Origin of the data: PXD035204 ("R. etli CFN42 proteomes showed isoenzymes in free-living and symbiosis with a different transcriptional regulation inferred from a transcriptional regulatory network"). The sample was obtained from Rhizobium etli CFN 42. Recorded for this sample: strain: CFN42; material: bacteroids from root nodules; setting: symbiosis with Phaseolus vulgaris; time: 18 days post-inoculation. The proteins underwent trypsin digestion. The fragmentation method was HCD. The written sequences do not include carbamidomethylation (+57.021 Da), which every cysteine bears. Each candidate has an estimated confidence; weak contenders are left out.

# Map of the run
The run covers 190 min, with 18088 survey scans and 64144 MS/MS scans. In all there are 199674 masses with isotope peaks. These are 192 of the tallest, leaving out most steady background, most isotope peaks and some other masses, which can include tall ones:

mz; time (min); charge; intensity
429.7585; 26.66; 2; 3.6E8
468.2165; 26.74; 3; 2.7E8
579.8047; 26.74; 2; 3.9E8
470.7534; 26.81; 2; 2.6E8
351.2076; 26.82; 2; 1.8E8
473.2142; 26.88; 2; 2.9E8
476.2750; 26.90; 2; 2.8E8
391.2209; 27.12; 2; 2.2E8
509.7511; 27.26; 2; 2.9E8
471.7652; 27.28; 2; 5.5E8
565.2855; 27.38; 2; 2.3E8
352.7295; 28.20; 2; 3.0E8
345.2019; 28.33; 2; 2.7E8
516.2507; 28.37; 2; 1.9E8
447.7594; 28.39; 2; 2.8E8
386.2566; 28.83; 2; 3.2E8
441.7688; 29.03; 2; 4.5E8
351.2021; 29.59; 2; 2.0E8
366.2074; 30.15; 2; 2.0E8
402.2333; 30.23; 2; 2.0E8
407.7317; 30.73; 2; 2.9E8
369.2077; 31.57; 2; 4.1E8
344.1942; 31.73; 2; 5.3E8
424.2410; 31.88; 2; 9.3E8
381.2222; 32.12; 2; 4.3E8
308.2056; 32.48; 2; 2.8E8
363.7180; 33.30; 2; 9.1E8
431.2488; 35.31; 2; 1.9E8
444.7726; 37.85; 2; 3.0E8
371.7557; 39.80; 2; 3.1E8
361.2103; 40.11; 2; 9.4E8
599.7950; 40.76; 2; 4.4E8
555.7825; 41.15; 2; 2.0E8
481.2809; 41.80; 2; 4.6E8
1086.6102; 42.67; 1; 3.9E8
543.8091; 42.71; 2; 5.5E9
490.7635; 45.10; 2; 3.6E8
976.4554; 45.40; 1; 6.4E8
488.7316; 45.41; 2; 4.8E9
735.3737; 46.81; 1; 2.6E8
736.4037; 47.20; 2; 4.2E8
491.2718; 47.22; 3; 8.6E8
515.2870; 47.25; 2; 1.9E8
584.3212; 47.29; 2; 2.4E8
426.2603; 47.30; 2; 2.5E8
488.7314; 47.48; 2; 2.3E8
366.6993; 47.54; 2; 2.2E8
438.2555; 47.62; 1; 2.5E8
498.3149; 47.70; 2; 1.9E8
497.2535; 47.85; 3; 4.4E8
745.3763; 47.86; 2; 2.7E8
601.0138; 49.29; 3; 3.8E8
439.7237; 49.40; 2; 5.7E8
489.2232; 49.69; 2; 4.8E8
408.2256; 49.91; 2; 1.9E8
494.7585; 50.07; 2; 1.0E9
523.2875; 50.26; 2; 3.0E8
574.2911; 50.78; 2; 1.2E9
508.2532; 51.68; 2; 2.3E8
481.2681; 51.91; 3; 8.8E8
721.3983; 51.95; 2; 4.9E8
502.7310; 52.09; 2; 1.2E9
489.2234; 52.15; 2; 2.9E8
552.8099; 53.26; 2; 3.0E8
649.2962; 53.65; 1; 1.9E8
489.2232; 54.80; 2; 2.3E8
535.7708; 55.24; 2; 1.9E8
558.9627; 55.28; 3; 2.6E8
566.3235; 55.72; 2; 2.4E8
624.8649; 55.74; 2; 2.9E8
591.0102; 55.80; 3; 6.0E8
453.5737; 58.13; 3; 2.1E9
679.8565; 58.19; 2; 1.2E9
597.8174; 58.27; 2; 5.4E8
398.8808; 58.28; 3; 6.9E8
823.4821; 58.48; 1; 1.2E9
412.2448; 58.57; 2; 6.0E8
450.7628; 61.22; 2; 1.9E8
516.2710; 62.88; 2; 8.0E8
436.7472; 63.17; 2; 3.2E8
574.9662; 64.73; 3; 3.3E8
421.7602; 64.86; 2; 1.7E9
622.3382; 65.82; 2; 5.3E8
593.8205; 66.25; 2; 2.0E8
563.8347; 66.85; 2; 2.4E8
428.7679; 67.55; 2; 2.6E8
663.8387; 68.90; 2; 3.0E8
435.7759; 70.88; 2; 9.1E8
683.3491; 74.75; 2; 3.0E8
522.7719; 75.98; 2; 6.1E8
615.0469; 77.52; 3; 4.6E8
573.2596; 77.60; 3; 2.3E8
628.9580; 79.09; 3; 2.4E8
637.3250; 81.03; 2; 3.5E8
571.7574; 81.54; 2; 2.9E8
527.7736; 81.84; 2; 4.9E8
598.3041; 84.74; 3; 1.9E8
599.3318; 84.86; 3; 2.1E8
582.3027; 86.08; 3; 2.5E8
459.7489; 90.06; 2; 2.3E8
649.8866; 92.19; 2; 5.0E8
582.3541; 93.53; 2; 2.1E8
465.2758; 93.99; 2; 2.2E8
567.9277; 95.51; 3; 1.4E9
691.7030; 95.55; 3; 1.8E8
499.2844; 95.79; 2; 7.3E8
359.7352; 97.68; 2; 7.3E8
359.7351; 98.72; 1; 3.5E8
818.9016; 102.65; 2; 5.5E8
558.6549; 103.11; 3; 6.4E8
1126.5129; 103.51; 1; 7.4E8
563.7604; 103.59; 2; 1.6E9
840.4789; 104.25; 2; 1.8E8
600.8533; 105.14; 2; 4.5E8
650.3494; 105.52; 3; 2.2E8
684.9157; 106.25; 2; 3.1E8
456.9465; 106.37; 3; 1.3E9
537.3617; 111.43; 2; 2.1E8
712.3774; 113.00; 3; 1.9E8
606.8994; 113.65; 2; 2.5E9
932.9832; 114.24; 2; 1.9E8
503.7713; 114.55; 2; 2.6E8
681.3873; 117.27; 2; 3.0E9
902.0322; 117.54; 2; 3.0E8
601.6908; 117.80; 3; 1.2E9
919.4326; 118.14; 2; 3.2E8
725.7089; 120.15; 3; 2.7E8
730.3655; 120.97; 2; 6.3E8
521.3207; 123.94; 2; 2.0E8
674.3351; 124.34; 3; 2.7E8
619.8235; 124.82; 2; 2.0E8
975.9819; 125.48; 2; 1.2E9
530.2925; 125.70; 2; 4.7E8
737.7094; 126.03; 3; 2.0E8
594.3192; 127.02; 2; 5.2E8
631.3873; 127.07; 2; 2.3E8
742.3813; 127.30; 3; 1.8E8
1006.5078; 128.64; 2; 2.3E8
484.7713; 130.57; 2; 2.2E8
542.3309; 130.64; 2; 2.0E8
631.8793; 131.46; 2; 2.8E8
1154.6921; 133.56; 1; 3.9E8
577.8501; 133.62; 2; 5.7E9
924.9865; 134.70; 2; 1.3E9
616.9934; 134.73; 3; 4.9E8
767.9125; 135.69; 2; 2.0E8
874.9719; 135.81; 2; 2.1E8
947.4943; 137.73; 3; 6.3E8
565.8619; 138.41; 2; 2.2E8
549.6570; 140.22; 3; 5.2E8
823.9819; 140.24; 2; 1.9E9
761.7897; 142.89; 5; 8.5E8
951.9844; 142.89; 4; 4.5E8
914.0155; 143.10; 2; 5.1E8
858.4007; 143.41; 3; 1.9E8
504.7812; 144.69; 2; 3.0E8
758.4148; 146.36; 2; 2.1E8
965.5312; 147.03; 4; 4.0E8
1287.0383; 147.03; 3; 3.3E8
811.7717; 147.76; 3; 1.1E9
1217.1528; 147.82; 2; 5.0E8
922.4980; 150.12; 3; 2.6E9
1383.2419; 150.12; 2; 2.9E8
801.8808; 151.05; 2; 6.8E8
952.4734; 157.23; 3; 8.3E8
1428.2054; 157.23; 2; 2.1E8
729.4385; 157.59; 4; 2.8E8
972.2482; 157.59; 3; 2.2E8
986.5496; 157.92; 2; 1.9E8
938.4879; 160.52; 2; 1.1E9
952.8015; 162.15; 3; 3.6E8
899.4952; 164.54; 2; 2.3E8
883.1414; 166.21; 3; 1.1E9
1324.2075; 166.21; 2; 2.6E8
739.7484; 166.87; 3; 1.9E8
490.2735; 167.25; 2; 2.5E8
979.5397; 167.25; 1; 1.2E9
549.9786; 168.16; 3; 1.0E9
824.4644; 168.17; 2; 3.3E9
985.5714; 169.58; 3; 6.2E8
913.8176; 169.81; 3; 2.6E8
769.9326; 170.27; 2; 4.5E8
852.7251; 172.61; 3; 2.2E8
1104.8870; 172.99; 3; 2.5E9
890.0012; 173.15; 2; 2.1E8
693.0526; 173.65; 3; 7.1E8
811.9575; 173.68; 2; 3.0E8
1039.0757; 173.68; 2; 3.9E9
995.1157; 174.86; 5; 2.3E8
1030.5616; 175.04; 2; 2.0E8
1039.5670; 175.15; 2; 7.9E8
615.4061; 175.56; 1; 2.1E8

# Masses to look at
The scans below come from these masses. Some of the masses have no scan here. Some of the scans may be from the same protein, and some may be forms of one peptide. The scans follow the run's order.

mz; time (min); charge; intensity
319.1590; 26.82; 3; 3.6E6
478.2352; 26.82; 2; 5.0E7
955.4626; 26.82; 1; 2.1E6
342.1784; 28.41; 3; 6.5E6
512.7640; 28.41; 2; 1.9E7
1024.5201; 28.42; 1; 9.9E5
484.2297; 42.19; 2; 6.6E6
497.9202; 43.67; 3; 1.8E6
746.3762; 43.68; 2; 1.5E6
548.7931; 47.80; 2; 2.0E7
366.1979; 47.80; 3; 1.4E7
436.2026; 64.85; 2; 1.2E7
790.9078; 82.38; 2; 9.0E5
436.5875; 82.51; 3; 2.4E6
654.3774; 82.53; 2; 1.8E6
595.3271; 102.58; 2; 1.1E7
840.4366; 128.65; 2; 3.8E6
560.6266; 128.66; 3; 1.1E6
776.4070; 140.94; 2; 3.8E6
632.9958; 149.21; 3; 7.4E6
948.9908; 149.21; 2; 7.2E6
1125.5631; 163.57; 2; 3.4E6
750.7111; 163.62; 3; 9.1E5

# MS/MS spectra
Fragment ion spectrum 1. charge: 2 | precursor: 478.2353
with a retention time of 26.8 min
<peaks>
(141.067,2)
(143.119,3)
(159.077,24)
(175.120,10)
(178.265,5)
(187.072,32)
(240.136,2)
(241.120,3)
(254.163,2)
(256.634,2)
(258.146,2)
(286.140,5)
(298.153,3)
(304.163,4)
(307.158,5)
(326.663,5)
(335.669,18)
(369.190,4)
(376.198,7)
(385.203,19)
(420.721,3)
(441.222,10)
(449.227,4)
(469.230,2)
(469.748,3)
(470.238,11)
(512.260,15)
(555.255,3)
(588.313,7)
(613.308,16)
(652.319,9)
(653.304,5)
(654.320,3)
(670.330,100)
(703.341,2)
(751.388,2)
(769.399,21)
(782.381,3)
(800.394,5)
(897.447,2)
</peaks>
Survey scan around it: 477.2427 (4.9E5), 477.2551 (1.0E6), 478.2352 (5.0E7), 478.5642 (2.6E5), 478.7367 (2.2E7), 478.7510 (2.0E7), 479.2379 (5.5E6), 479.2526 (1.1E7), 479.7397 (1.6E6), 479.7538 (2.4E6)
Fragment annotation:
- y6, 670.33
- b2, 187.07
- a2, 159.08
- y7, 769.40
- y7++, 385.20
- y6++, 335.67
- y5, 613.31
- y4, 512.26
- y1, 175.12
- y3, 441.22
- y6-H2O, 652.32
- y7-H2O++, 376.20
- b3, 286.14
- y6-NH3, 653.30
- y6-H2O++, 326.66
- y5++, 307.16
- y2, 304.16
- y8++, 420.72
- y5-H2O++, 298.15
- p-H2O++, 469.23
- a3, 258.15
- y7-H2O, 751.39
- y4++, 256.63
Assignment: DAVGTAHER (99%)
Probably co-isolated: RPDGEVQR (2+, m/z 478.75): b2 254.16, b3 369.19, b5 555.26, y5 588.31, b6 654.32, y6 703.34, b7 782.38, y7 800.39

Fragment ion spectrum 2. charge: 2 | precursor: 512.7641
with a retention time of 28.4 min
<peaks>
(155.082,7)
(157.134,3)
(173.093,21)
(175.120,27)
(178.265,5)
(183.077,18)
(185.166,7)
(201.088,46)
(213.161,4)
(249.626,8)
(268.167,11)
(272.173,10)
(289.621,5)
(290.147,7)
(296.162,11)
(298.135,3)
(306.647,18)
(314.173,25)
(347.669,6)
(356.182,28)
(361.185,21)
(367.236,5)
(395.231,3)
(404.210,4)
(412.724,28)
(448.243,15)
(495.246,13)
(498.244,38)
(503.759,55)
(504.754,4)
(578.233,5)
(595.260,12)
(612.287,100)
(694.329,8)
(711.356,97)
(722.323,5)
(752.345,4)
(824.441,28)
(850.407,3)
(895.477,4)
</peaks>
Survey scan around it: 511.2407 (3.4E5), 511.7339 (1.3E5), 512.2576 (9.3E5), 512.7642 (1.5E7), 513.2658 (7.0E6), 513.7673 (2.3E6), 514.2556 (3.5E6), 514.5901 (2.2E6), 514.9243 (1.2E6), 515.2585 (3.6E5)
Fragment annotation:
- y5, 612.29
- y6, 711.36
- p-H2O++, 503.76
- b2, 201.09
- y4, 498.24
- y7, 824.44
- y7++, 412.72
- y6++, 356.18
- y1, 175.12
- b3, 314.17
- a2, 173.09
- y3, 361.19
- b2-H2O, 183.08
- y5++, 306.65
- y8++, 448.24
- y5-NH3, 595.26
- b3-H2O, 296.16
- y6-NH3, 694.33
- y4++, 249.63
- IV-CO internal, 185.17
- y2, 290.15
- y6-NH3++, 347.67
- y8, 895.48
- y7-NH3++, 404.21
- IV internal, 213.16
- y5-NH3++, 298.14
- b8, 850.41
- b4-H2O, 395.23
Assignment: EAIVNHADR (99%)

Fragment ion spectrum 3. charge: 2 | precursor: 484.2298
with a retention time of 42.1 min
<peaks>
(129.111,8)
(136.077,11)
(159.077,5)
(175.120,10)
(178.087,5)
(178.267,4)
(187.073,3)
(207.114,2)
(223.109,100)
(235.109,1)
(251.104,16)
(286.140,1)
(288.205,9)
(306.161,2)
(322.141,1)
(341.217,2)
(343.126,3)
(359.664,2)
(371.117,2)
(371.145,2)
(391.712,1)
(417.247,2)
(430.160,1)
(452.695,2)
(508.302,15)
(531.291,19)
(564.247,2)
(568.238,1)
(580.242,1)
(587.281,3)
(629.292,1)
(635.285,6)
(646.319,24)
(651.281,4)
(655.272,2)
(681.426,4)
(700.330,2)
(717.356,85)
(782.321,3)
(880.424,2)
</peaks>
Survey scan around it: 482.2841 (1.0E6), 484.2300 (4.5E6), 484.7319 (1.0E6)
Fragment annotation:
- a2, 223.11
- y6, 717.36
- y5, 646.32
- y4, 531.29
- b2, 251.10
- imm Y, 136.08
- y1, 175.12
- y2, 288.21
- AD-CO internal, 159.08
- AD internal, 187.07
- y3, 417.25
- YA-CO internal, 207.11
- y6-NH3, 700.33
- y7, 880.42
- y5-NH3, 629.29
- b3, 322.14
- YA internal, 235.11
- ADNE internal, 430.16
Assignment: SYADNELR (99%)

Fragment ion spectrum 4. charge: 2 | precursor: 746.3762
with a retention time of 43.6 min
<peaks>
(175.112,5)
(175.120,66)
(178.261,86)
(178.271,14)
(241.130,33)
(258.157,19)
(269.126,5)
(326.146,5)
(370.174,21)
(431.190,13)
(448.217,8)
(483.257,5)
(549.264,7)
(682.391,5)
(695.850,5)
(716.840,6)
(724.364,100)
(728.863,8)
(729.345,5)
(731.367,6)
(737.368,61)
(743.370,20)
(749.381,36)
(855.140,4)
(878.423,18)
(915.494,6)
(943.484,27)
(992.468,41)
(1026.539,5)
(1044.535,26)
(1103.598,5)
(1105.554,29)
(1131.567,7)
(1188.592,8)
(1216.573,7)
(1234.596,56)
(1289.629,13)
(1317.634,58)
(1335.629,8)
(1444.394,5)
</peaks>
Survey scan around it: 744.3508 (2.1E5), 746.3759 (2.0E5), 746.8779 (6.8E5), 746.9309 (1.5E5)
Fragment annotation:
- y1, 175.12
- p-H2O++, 737.37
- b12, 1317.63
- y11, 1234.60
- y9, 992.47
- y7, 749.38
- b2-NH3, 241.13
- y10, 1105.55
- b8, 943.48
- b9, 1044.54
- b3-NH3, 370.17
- b6, 743.37
- b2, 258.16
- y8, 878.42
- y4-NH3, 431.19
- a12, 1289.63
- y4, 448.22
- b11, 1188.59
- y5, 549.26
- b10, 1131.57
- y7-H2O, 731.37
- a8, 915.49
- b4-NH3, 483.26
- y12++, 695.85
Assignment: TREINESLTSGER (99%)

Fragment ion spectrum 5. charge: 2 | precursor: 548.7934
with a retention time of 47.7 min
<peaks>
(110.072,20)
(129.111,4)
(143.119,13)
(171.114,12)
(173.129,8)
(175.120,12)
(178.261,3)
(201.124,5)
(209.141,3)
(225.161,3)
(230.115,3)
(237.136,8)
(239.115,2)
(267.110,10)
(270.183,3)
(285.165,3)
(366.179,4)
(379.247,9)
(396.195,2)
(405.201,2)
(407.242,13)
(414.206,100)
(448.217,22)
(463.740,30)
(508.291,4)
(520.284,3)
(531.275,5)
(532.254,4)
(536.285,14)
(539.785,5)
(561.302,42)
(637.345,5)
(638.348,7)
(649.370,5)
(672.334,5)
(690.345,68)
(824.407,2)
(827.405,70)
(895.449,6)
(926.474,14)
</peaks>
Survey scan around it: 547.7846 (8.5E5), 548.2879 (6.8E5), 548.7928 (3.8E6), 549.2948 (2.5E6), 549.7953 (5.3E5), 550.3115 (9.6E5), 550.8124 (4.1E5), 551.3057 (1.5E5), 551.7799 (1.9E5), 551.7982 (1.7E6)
Fragment annotation:
- y7++, 414.21
- y7, 827.41
- y6, 690.35
- y5, 561.30
- y8++, 463.74
- y4, 448.22
- imm H, 110.07
- b5, 536.29
- y8, 926.47
- b4, 407.24
- a2, 143.12
- y1, 175.12
- b2, 171.11
- HE internal, 267.11
- a4, 379.25
- VH internal, 237.14
- b6, 649.37
- p-H2O++, 539.79
- y6-H2O, 672.33
- VHE internal, 366.18
- a5, 508.29
- y9++, 520.28
- b3, 270.18
- VH-CO internal, 209.14
- HE-CO internal, 239.12
- y7-H2O++, 405.20
Assignment: GLVHELGSER (99%)

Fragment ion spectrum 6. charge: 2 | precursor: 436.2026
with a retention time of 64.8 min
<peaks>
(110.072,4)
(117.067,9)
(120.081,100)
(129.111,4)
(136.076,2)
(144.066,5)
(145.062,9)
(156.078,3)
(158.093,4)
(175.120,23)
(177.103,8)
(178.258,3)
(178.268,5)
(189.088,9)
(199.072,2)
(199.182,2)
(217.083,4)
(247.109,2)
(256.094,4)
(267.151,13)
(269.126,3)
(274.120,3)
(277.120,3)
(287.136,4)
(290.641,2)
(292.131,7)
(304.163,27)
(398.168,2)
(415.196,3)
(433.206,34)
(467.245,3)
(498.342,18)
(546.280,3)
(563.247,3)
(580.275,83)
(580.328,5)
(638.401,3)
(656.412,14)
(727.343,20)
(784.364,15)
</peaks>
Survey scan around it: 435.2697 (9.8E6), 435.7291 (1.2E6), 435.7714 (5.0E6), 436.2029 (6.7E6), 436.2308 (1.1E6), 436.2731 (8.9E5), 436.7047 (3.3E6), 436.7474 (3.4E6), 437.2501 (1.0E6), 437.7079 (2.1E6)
Fragment annotation:
- imm F, 120.08
- y4, 580.28
- y3, 433.21
- y2, 304.16
- y1, 175.12
- y5, 727.34
- y6, 784.36
- b2, 145.06
- a2, 117.07
- b3, 292.13
- y2-NH3, 287.14
- y1-NH3, 158.09
- y4-NH3, 563.25
- y3-H2O, 415.20
- FE internal, 277.12
- b3-H2O, 274.12
- y4++, 290.64
Assignment: SGFFEER (99%)

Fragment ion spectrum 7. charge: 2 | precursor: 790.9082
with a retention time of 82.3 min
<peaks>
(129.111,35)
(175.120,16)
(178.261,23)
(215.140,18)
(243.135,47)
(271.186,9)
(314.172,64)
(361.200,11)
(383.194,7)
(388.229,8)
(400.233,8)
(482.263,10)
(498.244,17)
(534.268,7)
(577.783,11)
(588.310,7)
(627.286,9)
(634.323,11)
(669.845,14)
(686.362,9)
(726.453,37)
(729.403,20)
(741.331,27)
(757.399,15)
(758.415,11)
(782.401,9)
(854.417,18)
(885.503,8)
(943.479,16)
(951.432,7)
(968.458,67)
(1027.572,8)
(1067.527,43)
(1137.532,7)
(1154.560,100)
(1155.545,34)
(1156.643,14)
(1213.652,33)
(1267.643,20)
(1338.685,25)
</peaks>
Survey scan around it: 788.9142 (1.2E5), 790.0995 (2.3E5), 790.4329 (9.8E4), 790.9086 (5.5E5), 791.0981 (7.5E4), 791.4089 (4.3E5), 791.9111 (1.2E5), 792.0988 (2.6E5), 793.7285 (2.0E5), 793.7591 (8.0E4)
Fragment annotation:
- y10, 1154.56
- y8, 968.46
- b3, 314.17
- b2, 243.14
- y9, 1067.53
- y6, 741.33
- y12, 1338.69
- y11, 1267.64
- y7, 854.42
- a2, 215.14
- y4, 498.24
- y1, 175.12
- y12++, 669.85
- y10++, 577.78
- y11++, 634.32
- y5, 627.29
- p-NH3++, 782.40
- y9++, 534.27
- y8-NH3, 951.43
- y10-NH3, 1137.53
Assignment: LEALSVNLNEHGER (99%)

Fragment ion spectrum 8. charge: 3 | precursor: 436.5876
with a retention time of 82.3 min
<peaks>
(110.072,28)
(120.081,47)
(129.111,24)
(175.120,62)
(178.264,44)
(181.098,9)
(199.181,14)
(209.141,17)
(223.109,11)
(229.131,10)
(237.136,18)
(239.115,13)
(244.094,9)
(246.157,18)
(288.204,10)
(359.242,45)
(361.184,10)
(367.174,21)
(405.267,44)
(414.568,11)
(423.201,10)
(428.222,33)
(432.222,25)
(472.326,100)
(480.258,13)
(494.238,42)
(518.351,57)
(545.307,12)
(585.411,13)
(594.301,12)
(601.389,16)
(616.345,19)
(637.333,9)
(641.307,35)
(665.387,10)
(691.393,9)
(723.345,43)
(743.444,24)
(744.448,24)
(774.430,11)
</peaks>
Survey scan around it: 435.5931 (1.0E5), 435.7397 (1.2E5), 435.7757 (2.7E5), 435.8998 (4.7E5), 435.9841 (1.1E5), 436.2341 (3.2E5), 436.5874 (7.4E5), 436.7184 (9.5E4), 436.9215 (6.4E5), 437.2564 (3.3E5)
Fragment annotation:
- y4, 472.33
- y1, 175.12
- y3, 359.24
- b6, 723.35
- imm H, 110.07
- b3, 367.17
- y2, 246.16
- y5, 585.41
- b2, 239.12
- b4, 480.26
- b5, 594.30
- y2-NH3, 229.13
Assignment: THQLNEILIAR (99%)

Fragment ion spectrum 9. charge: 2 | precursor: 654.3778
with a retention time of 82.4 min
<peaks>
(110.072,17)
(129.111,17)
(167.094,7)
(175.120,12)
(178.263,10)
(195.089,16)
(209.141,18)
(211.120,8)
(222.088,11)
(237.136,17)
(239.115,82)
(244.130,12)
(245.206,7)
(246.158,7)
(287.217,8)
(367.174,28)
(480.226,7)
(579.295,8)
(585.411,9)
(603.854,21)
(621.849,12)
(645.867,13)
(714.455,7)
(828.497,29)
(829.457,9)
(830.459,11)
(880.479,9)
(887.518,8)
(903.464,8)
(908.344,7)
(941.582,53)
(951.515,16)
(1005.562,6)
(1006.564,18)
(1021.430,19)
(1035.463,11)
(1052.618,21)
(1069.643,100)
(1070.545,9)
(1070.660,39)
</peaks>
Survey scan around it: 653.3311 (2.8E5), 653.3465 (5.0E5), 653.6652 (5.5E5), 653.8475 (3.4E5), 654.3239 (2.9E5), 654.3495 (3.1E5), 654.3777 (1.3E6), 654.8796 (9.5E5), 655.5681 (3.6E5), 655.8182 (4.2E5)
Same neutral mass as scan 8, in a different charge state and at about the same time. Recurring here: scan 8's b2, b3, y1, y2 and y5.
Fragment annotation:
- y9, 1069.64
- b2, 239.12
- y8, 941.58
- y7, 828.50
- b3, 367.17
- y10++, 603.85
- y9-NH3, 1052.62
- imm H, 110.07
- p-NH3++, 645.87
- y1, 175.12
- y5, 585.41
- a2, 211.12
- y2, 246.16
- y6, 714.46
Assignment: THQLNEILIAR (99%)

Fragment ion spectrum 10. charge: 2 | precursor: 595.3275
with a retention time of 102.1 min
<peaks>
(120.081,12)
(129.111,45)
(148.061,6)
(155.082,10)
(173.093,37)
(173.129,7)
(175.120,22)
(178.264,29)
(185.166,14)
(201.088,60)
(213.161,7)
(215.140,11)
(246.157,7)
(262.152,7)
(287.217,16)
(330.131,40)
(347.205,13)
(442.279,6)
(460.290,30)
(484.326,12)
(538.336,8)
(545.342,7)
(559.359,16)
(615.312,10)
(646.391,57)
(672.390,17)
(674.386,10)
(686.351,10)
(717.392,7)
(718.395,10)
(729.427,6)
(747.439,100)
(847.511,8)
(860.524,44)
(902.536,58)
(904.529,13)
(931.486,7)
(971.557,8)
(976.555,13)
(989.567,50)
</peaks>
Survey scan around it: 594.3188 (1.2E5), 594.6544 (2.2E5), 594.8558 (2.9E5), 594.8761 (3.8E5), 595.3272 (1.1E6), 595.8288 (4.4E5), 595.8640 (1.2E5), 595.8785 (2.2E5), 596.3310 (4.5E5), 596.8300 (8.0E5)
Fragment annotation:
- y7, 747.44
- b2, 201.09
- y6, 646.39
- y9, 989.57
- y8, 860.52
- b3, 330.13
- a2, 173.09
- y4, 460.29
- y1, 175.12
- y5, 559.36
- VL-CO internal, 185.17
- y3, 347.21
- LT internal, 215.14
- y9-H2O, 971.56
- y2, 246.16
- VL internal, 213.16
- y4-H2O, 442.28
- y7-H2O, 729.43
Assignment: AEELTSVLTAR (99%)

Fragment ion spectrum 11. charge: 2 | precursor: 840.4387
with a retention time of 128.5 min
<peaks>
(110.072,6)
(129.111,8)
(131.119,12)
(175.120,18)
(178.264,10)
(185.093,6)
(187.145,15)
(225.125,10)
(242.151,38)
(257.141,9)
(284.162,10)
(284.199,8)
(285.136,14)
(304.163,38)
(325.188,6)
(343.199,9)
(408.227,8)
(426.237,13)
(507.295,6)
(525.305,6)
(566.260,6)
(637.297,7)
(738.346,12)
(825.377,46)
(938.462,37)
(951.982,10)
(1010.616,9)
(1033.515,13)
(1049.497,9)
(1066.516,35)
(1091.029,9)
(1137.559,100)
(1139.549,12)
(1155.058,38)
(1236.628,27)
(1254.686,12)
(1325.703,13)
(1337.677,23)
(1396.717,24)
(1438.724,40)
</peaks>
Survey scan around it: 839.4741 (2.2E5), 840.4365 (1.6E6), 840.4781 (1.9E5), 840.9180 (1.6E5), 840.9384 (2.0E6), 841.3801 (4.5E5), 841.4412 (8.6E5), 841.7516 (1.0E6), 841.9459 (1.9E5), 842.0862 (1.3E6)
Fragment annotation:
- y10, 1137.56
- y7, 825.38
- y13, 1438.72
- b2, 242.15
- y2, 304.16
- y8, 938.46
- y9, 1066.52
- y11, 1236.63
- y12, 1337.68
- y1, 175.12
- b4-H2O, 426.24
- y6, 738.35
- b2-NH3, 225.13
- b3, 343.20
- y9-NH3, 1049.50
- y5, 637.30
- y4, 566.26
- b3-H2O, 325.19
- b5-H2O, 525.31
Assignment: LQTTVAQLSTAFDER (99%)

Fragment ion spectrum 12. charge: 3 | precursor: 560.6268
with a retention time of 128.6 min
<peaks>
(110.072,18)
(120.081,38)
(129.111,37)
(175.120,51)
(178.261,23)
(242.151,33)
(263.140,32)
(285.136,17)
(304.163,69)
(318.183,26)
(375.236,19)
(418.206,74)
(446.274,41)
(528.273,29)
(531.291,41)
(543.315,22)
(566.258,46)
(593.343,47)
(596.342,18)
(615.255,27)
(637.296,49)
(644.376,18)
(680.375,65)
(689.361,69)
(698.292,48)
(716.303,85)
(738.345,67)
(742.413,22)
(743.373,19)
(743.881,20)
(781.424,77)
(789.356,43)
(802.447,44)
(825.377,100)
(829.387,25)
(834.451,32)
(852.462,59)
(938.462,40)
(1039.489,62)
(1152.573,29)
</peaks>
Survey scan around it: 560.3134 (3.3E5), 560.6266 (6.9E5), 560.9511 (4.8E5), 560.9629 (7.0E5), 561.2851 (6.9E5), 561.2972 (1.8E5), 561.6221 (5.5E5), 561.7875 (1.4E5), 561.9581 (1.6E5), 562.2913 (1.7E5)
Same neutral mass as scan 11, at another charge and at about the same time. The peaks in common include that scan's b2, y1, y2, y4, y5, y6, y7 and y8.
Fragment annotation:
- y7, 825.38
- y2, 304.16
- y6, 738.35
- y1, 175.12
- y5, 637.30
- y4, 566.26
- y8, 938.46
- imm F, 120.08
- b2, 242.15
- b7, 742.41
- b5, 543.32
- b6-H2O, 596.34
Assignment: LQTTVAQLSTAFDER (99%)
Probably co-isolated: HFAGSDTLATSFALSR (3+, m/z 560.95): b2 285.14, y3 375.24, y4 446.27, y5 593.34, b6 615.26, y6 680.38, b7 716.30, y7 781.42, b8 829.39, y8 852.46

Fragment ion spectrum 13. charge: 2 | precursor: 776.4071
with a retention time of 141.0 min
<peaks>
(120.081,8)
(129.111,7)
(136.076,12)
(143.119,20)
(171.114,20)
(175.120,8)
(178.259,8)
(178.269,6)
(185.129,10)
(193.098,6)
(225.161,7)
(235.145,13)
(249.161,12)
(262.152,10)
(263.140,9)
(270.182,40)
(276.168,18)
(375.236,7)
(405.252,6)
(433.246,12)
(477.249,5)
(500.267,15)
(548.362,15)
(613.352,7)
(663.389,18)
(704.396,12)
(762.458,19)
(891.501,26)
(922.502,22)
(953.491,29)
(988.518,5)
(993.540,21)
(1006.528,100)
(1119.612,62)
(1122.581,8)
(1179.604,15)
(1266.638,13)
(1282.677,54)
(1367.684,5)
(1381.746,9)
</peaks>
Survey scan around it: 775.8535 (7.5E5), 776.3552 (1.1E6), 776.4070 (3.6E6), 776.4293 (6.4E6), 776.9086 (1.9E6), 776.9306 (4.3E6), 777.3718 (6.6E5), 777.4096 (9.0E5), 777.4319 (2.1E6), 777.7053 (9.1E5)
Fragment annotation:
- y8, 922.50
- y9, 993.54
- y2, 276.17
- y11, 1179.60
- y12, 1266.64
- y6, 704.40
- b2, 185.13
- imm F, 120.08
- y1, 175.12
- y10, 1122.58
- y13, 1367.68
Assignment: LATSGEAFASLIDTR (99%)

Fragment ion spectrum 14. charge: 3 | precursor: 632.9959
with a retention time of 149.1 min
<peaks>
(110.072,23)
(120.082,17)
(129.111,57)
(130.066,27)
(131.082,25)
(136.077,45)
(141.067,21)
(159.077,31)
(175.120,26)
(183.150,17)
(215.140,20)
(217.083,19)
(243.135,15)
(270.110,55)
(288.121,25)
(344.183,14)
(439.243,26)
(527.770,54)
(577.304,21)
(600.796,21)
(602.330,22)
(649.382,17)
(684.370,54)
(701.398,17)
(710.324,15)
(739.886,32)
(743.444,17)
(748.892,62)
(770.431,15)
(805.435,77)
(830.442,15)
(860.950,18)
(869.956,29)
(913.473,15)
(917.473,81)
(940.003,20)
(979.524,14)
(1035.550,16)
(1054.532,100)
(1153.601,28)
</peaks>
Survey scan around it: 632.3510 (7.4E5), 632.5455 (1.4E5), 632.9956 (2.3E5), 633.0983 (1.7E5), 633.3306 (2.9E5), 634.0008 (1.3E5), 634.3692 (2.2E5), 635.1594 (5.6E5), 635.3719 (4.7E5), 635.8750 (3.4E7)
Fragment annotation:
- y9, 1054.53
- y8, 917.47
- y14++, 805.44
- y13++, 748.89
- b3-H2O, 270.11
- y9++, 527.77
- y12++, 684.37
- y13-H2O++, 739.89
- b2, 159.08
- y15++, 869.96
- y10, 1153.60
- y1, 175.12
- b3, 288.12
- a2, 131.08
- imm H, 110.07
- y5, 602.33
- y10++, 577.30
- b2-H2O, 141.07
- TL internal, 215.14
- SE internal, 217.08
- y15-H2O++, 860.95
- y6, 701.40
- y7, 830.44
- y16++, 913.47
- EL internal, 243.14
- LET internal, 344.18
Assignment: ASELETLVHSEVNALER (99%)

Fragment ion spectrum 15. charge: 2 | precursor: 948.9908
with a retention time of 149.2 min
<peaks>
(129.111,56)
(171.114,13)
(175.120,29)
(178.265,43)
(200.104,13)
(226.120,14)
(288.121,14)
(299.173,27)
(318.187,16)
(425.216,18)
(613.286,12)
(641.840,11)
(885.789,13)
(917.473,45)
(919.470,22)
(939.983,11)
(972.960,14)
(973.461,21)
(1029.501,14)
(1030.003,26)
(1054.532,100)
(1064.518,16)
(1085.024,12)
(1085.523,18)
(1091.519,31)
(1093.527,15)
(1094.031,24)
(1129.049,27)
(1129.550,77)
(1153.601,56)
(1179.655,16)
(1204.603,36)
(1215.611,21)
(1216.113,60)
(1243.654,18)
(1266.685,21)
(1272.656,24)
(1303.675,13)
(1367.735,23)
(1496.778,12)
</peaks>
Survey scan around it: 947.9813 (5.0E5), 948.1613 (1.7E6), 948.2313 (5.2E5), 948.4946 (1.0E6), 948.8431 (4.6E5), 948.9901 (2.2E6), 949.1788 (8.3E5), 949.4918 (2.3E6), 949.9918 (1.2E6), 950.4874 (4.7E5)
The same neutral mass as scan 14, at another charge and at about the same time. Shared peaks include that scan's b3, y1, y8, y9 and y10.
Fragment annotation:
- y9, 1054.53
- y10, 1153.60
- y8, 917.47
- y1, 175.12
- NAL internal, 299.17
- y12, 1367.74
- y11, 1266.69
- b3, 288.12
- y13, 1496.78
- b6-H2O, 613.29
- p-H2O++, 939.98
Assignment: ASELETLVHSEVNALER (99%)

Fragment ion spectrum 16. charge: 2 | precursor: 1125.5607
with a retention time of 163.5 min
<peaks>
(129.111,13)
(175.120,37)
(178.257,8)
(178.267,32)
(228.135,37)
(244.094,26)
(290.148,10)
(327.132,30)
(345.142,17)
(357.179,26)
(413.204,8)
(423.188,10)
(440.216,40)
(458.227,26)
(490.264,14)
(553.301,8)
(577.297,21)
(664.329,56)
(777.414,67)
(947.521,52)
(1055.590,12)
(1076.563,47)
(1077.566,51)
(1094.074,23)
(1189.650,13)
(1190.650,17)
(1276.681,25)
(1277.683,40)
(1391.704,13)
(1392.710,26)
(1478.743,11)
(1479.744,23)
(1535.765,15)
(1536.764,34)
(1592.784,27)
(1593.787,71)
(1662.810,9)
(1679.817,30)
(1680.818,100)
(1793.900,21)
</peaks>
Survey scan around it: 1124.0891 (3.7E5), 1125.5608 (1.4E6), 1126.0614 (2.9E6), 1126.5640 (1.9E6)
Fragment annotation:
- y7, 777.41
- y6, 664.33
- y9, 947.52
- y10 isotope, 1077.57
- y10, 1076.56
- b4-H2O, 440.22
- b2, 228.14
- y1, 175.12
- NET-H2O internal, 327.13
- y17, 1679.82
- y16, 1592.78
- NE internal, 244.09
- b4, 458.23
- b3, 357.18
- y12, 1276.68
- y5, 577.30
- NET internal, 345.14
- y11 isotope, 1190.65
- y15, 1535.77
- y4, 490.26
- y13, 1391.70
- y11, 1189.65
- y14, 1478.74
- y2, 290.15
- b5-H2O, 553.30
Assignment: INETLSGGSDSIEGILSSSIDR (99%)

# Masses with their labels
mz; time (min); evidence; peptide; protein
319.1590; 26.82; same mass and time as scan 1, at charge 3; DAVGTAHER; Hypothetical conserved protein (Q2K7R6)
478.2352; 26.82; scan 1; DAVGTAHER; Hypothetical conserved protein (Q2K7R6)
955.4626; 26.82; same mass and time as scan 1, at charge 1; DAVGTAHER; Hypothetical conserved protein (Q2K7R6)
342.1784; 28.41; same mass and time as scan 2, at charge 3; EAIVNHADR; Hypothetical conserved protein (Q2K7R6)
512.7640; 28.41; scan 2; EAIVNHADR; Hypothetical conserved protein (Q2K7R6)
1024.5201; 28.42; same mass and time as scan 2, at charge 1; EAIVNHADR; Hypothetical conserved protein (Q2K7R6)
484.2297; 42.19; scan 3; SYADNELR; Hypothetical conserved protein (Q2K7R6)
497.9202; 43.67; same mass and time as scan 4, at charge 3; TREINESLTSGER; Hypothetical conserved protein (Q2K7R6)
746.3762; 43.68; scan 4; TREINESLTSGER; Hypothetical conserved protein (Q2K7R6)
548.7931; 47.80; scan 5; GLVHELGSER; Hypothetical conserved protein (Q2K7R6)
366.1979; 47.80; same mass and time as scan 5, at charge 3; GLVHELGSER; Hypothetical conserved protein (Q2K7R6)
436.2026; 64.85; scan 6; SGFFEER; Hypothetical conserved protein (Q2K7R6)
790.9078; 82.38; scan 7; LEALSVNLNEHGER; Hypothetical conserved protein (Q2K7R6)
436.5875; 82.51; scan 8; THQLNEILIAR; Hypothetical conserved protein (Q2K7R6)
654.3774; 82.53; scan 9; THQLNEILIAR; Hypothetical conserved protein (Q2K7R6)
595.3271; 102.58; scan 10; AEELTSVLTAR; Hypothetical conserved protein (Q2K7R6)
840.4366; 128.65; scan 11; LQTTVAQLSTAFDER; Hypothetical conserved protein (Q2K7R6)
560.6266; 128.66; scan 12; LQTTVAQLSTAFDER; Hypothetical conserved protein (Q2K7R6)
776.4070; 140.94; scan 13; LATSGEAFASLIDTR; Hypothetical conserved protein (Q2K7R6)
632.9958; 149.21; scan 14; ASELETLVHSEVNALER; Hypothetical conserved protein (Q2K7R6)
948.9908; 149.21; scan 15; ASELETLVHSEVNALER; Hypothetical conserved protein (Q2K7R6)
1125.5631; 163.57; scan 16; INETLSGGSDSIEGILSSSIDR; Hypothetical conserved protein (Q2K7R6)
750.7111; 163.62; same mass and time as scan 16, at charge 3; INETLSGGSDSIEGILSSSIDR; Hypothetical conserved protein (Q2K7R6)

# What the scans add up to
- Scans 1, 2, 3, 4, 5, 6, 7, 8, 9, 10, 11, 12, 13, 14, 15 and 16: 13 peptides of Hypothetical conserved protein (RHE_CH02340, Q2K7R6). These scans cover residues 225-249, 252-270, 297-311, 356-369, 396-419, 462-483, 509-530, 638-648 and 654-662 of its 2324 residues.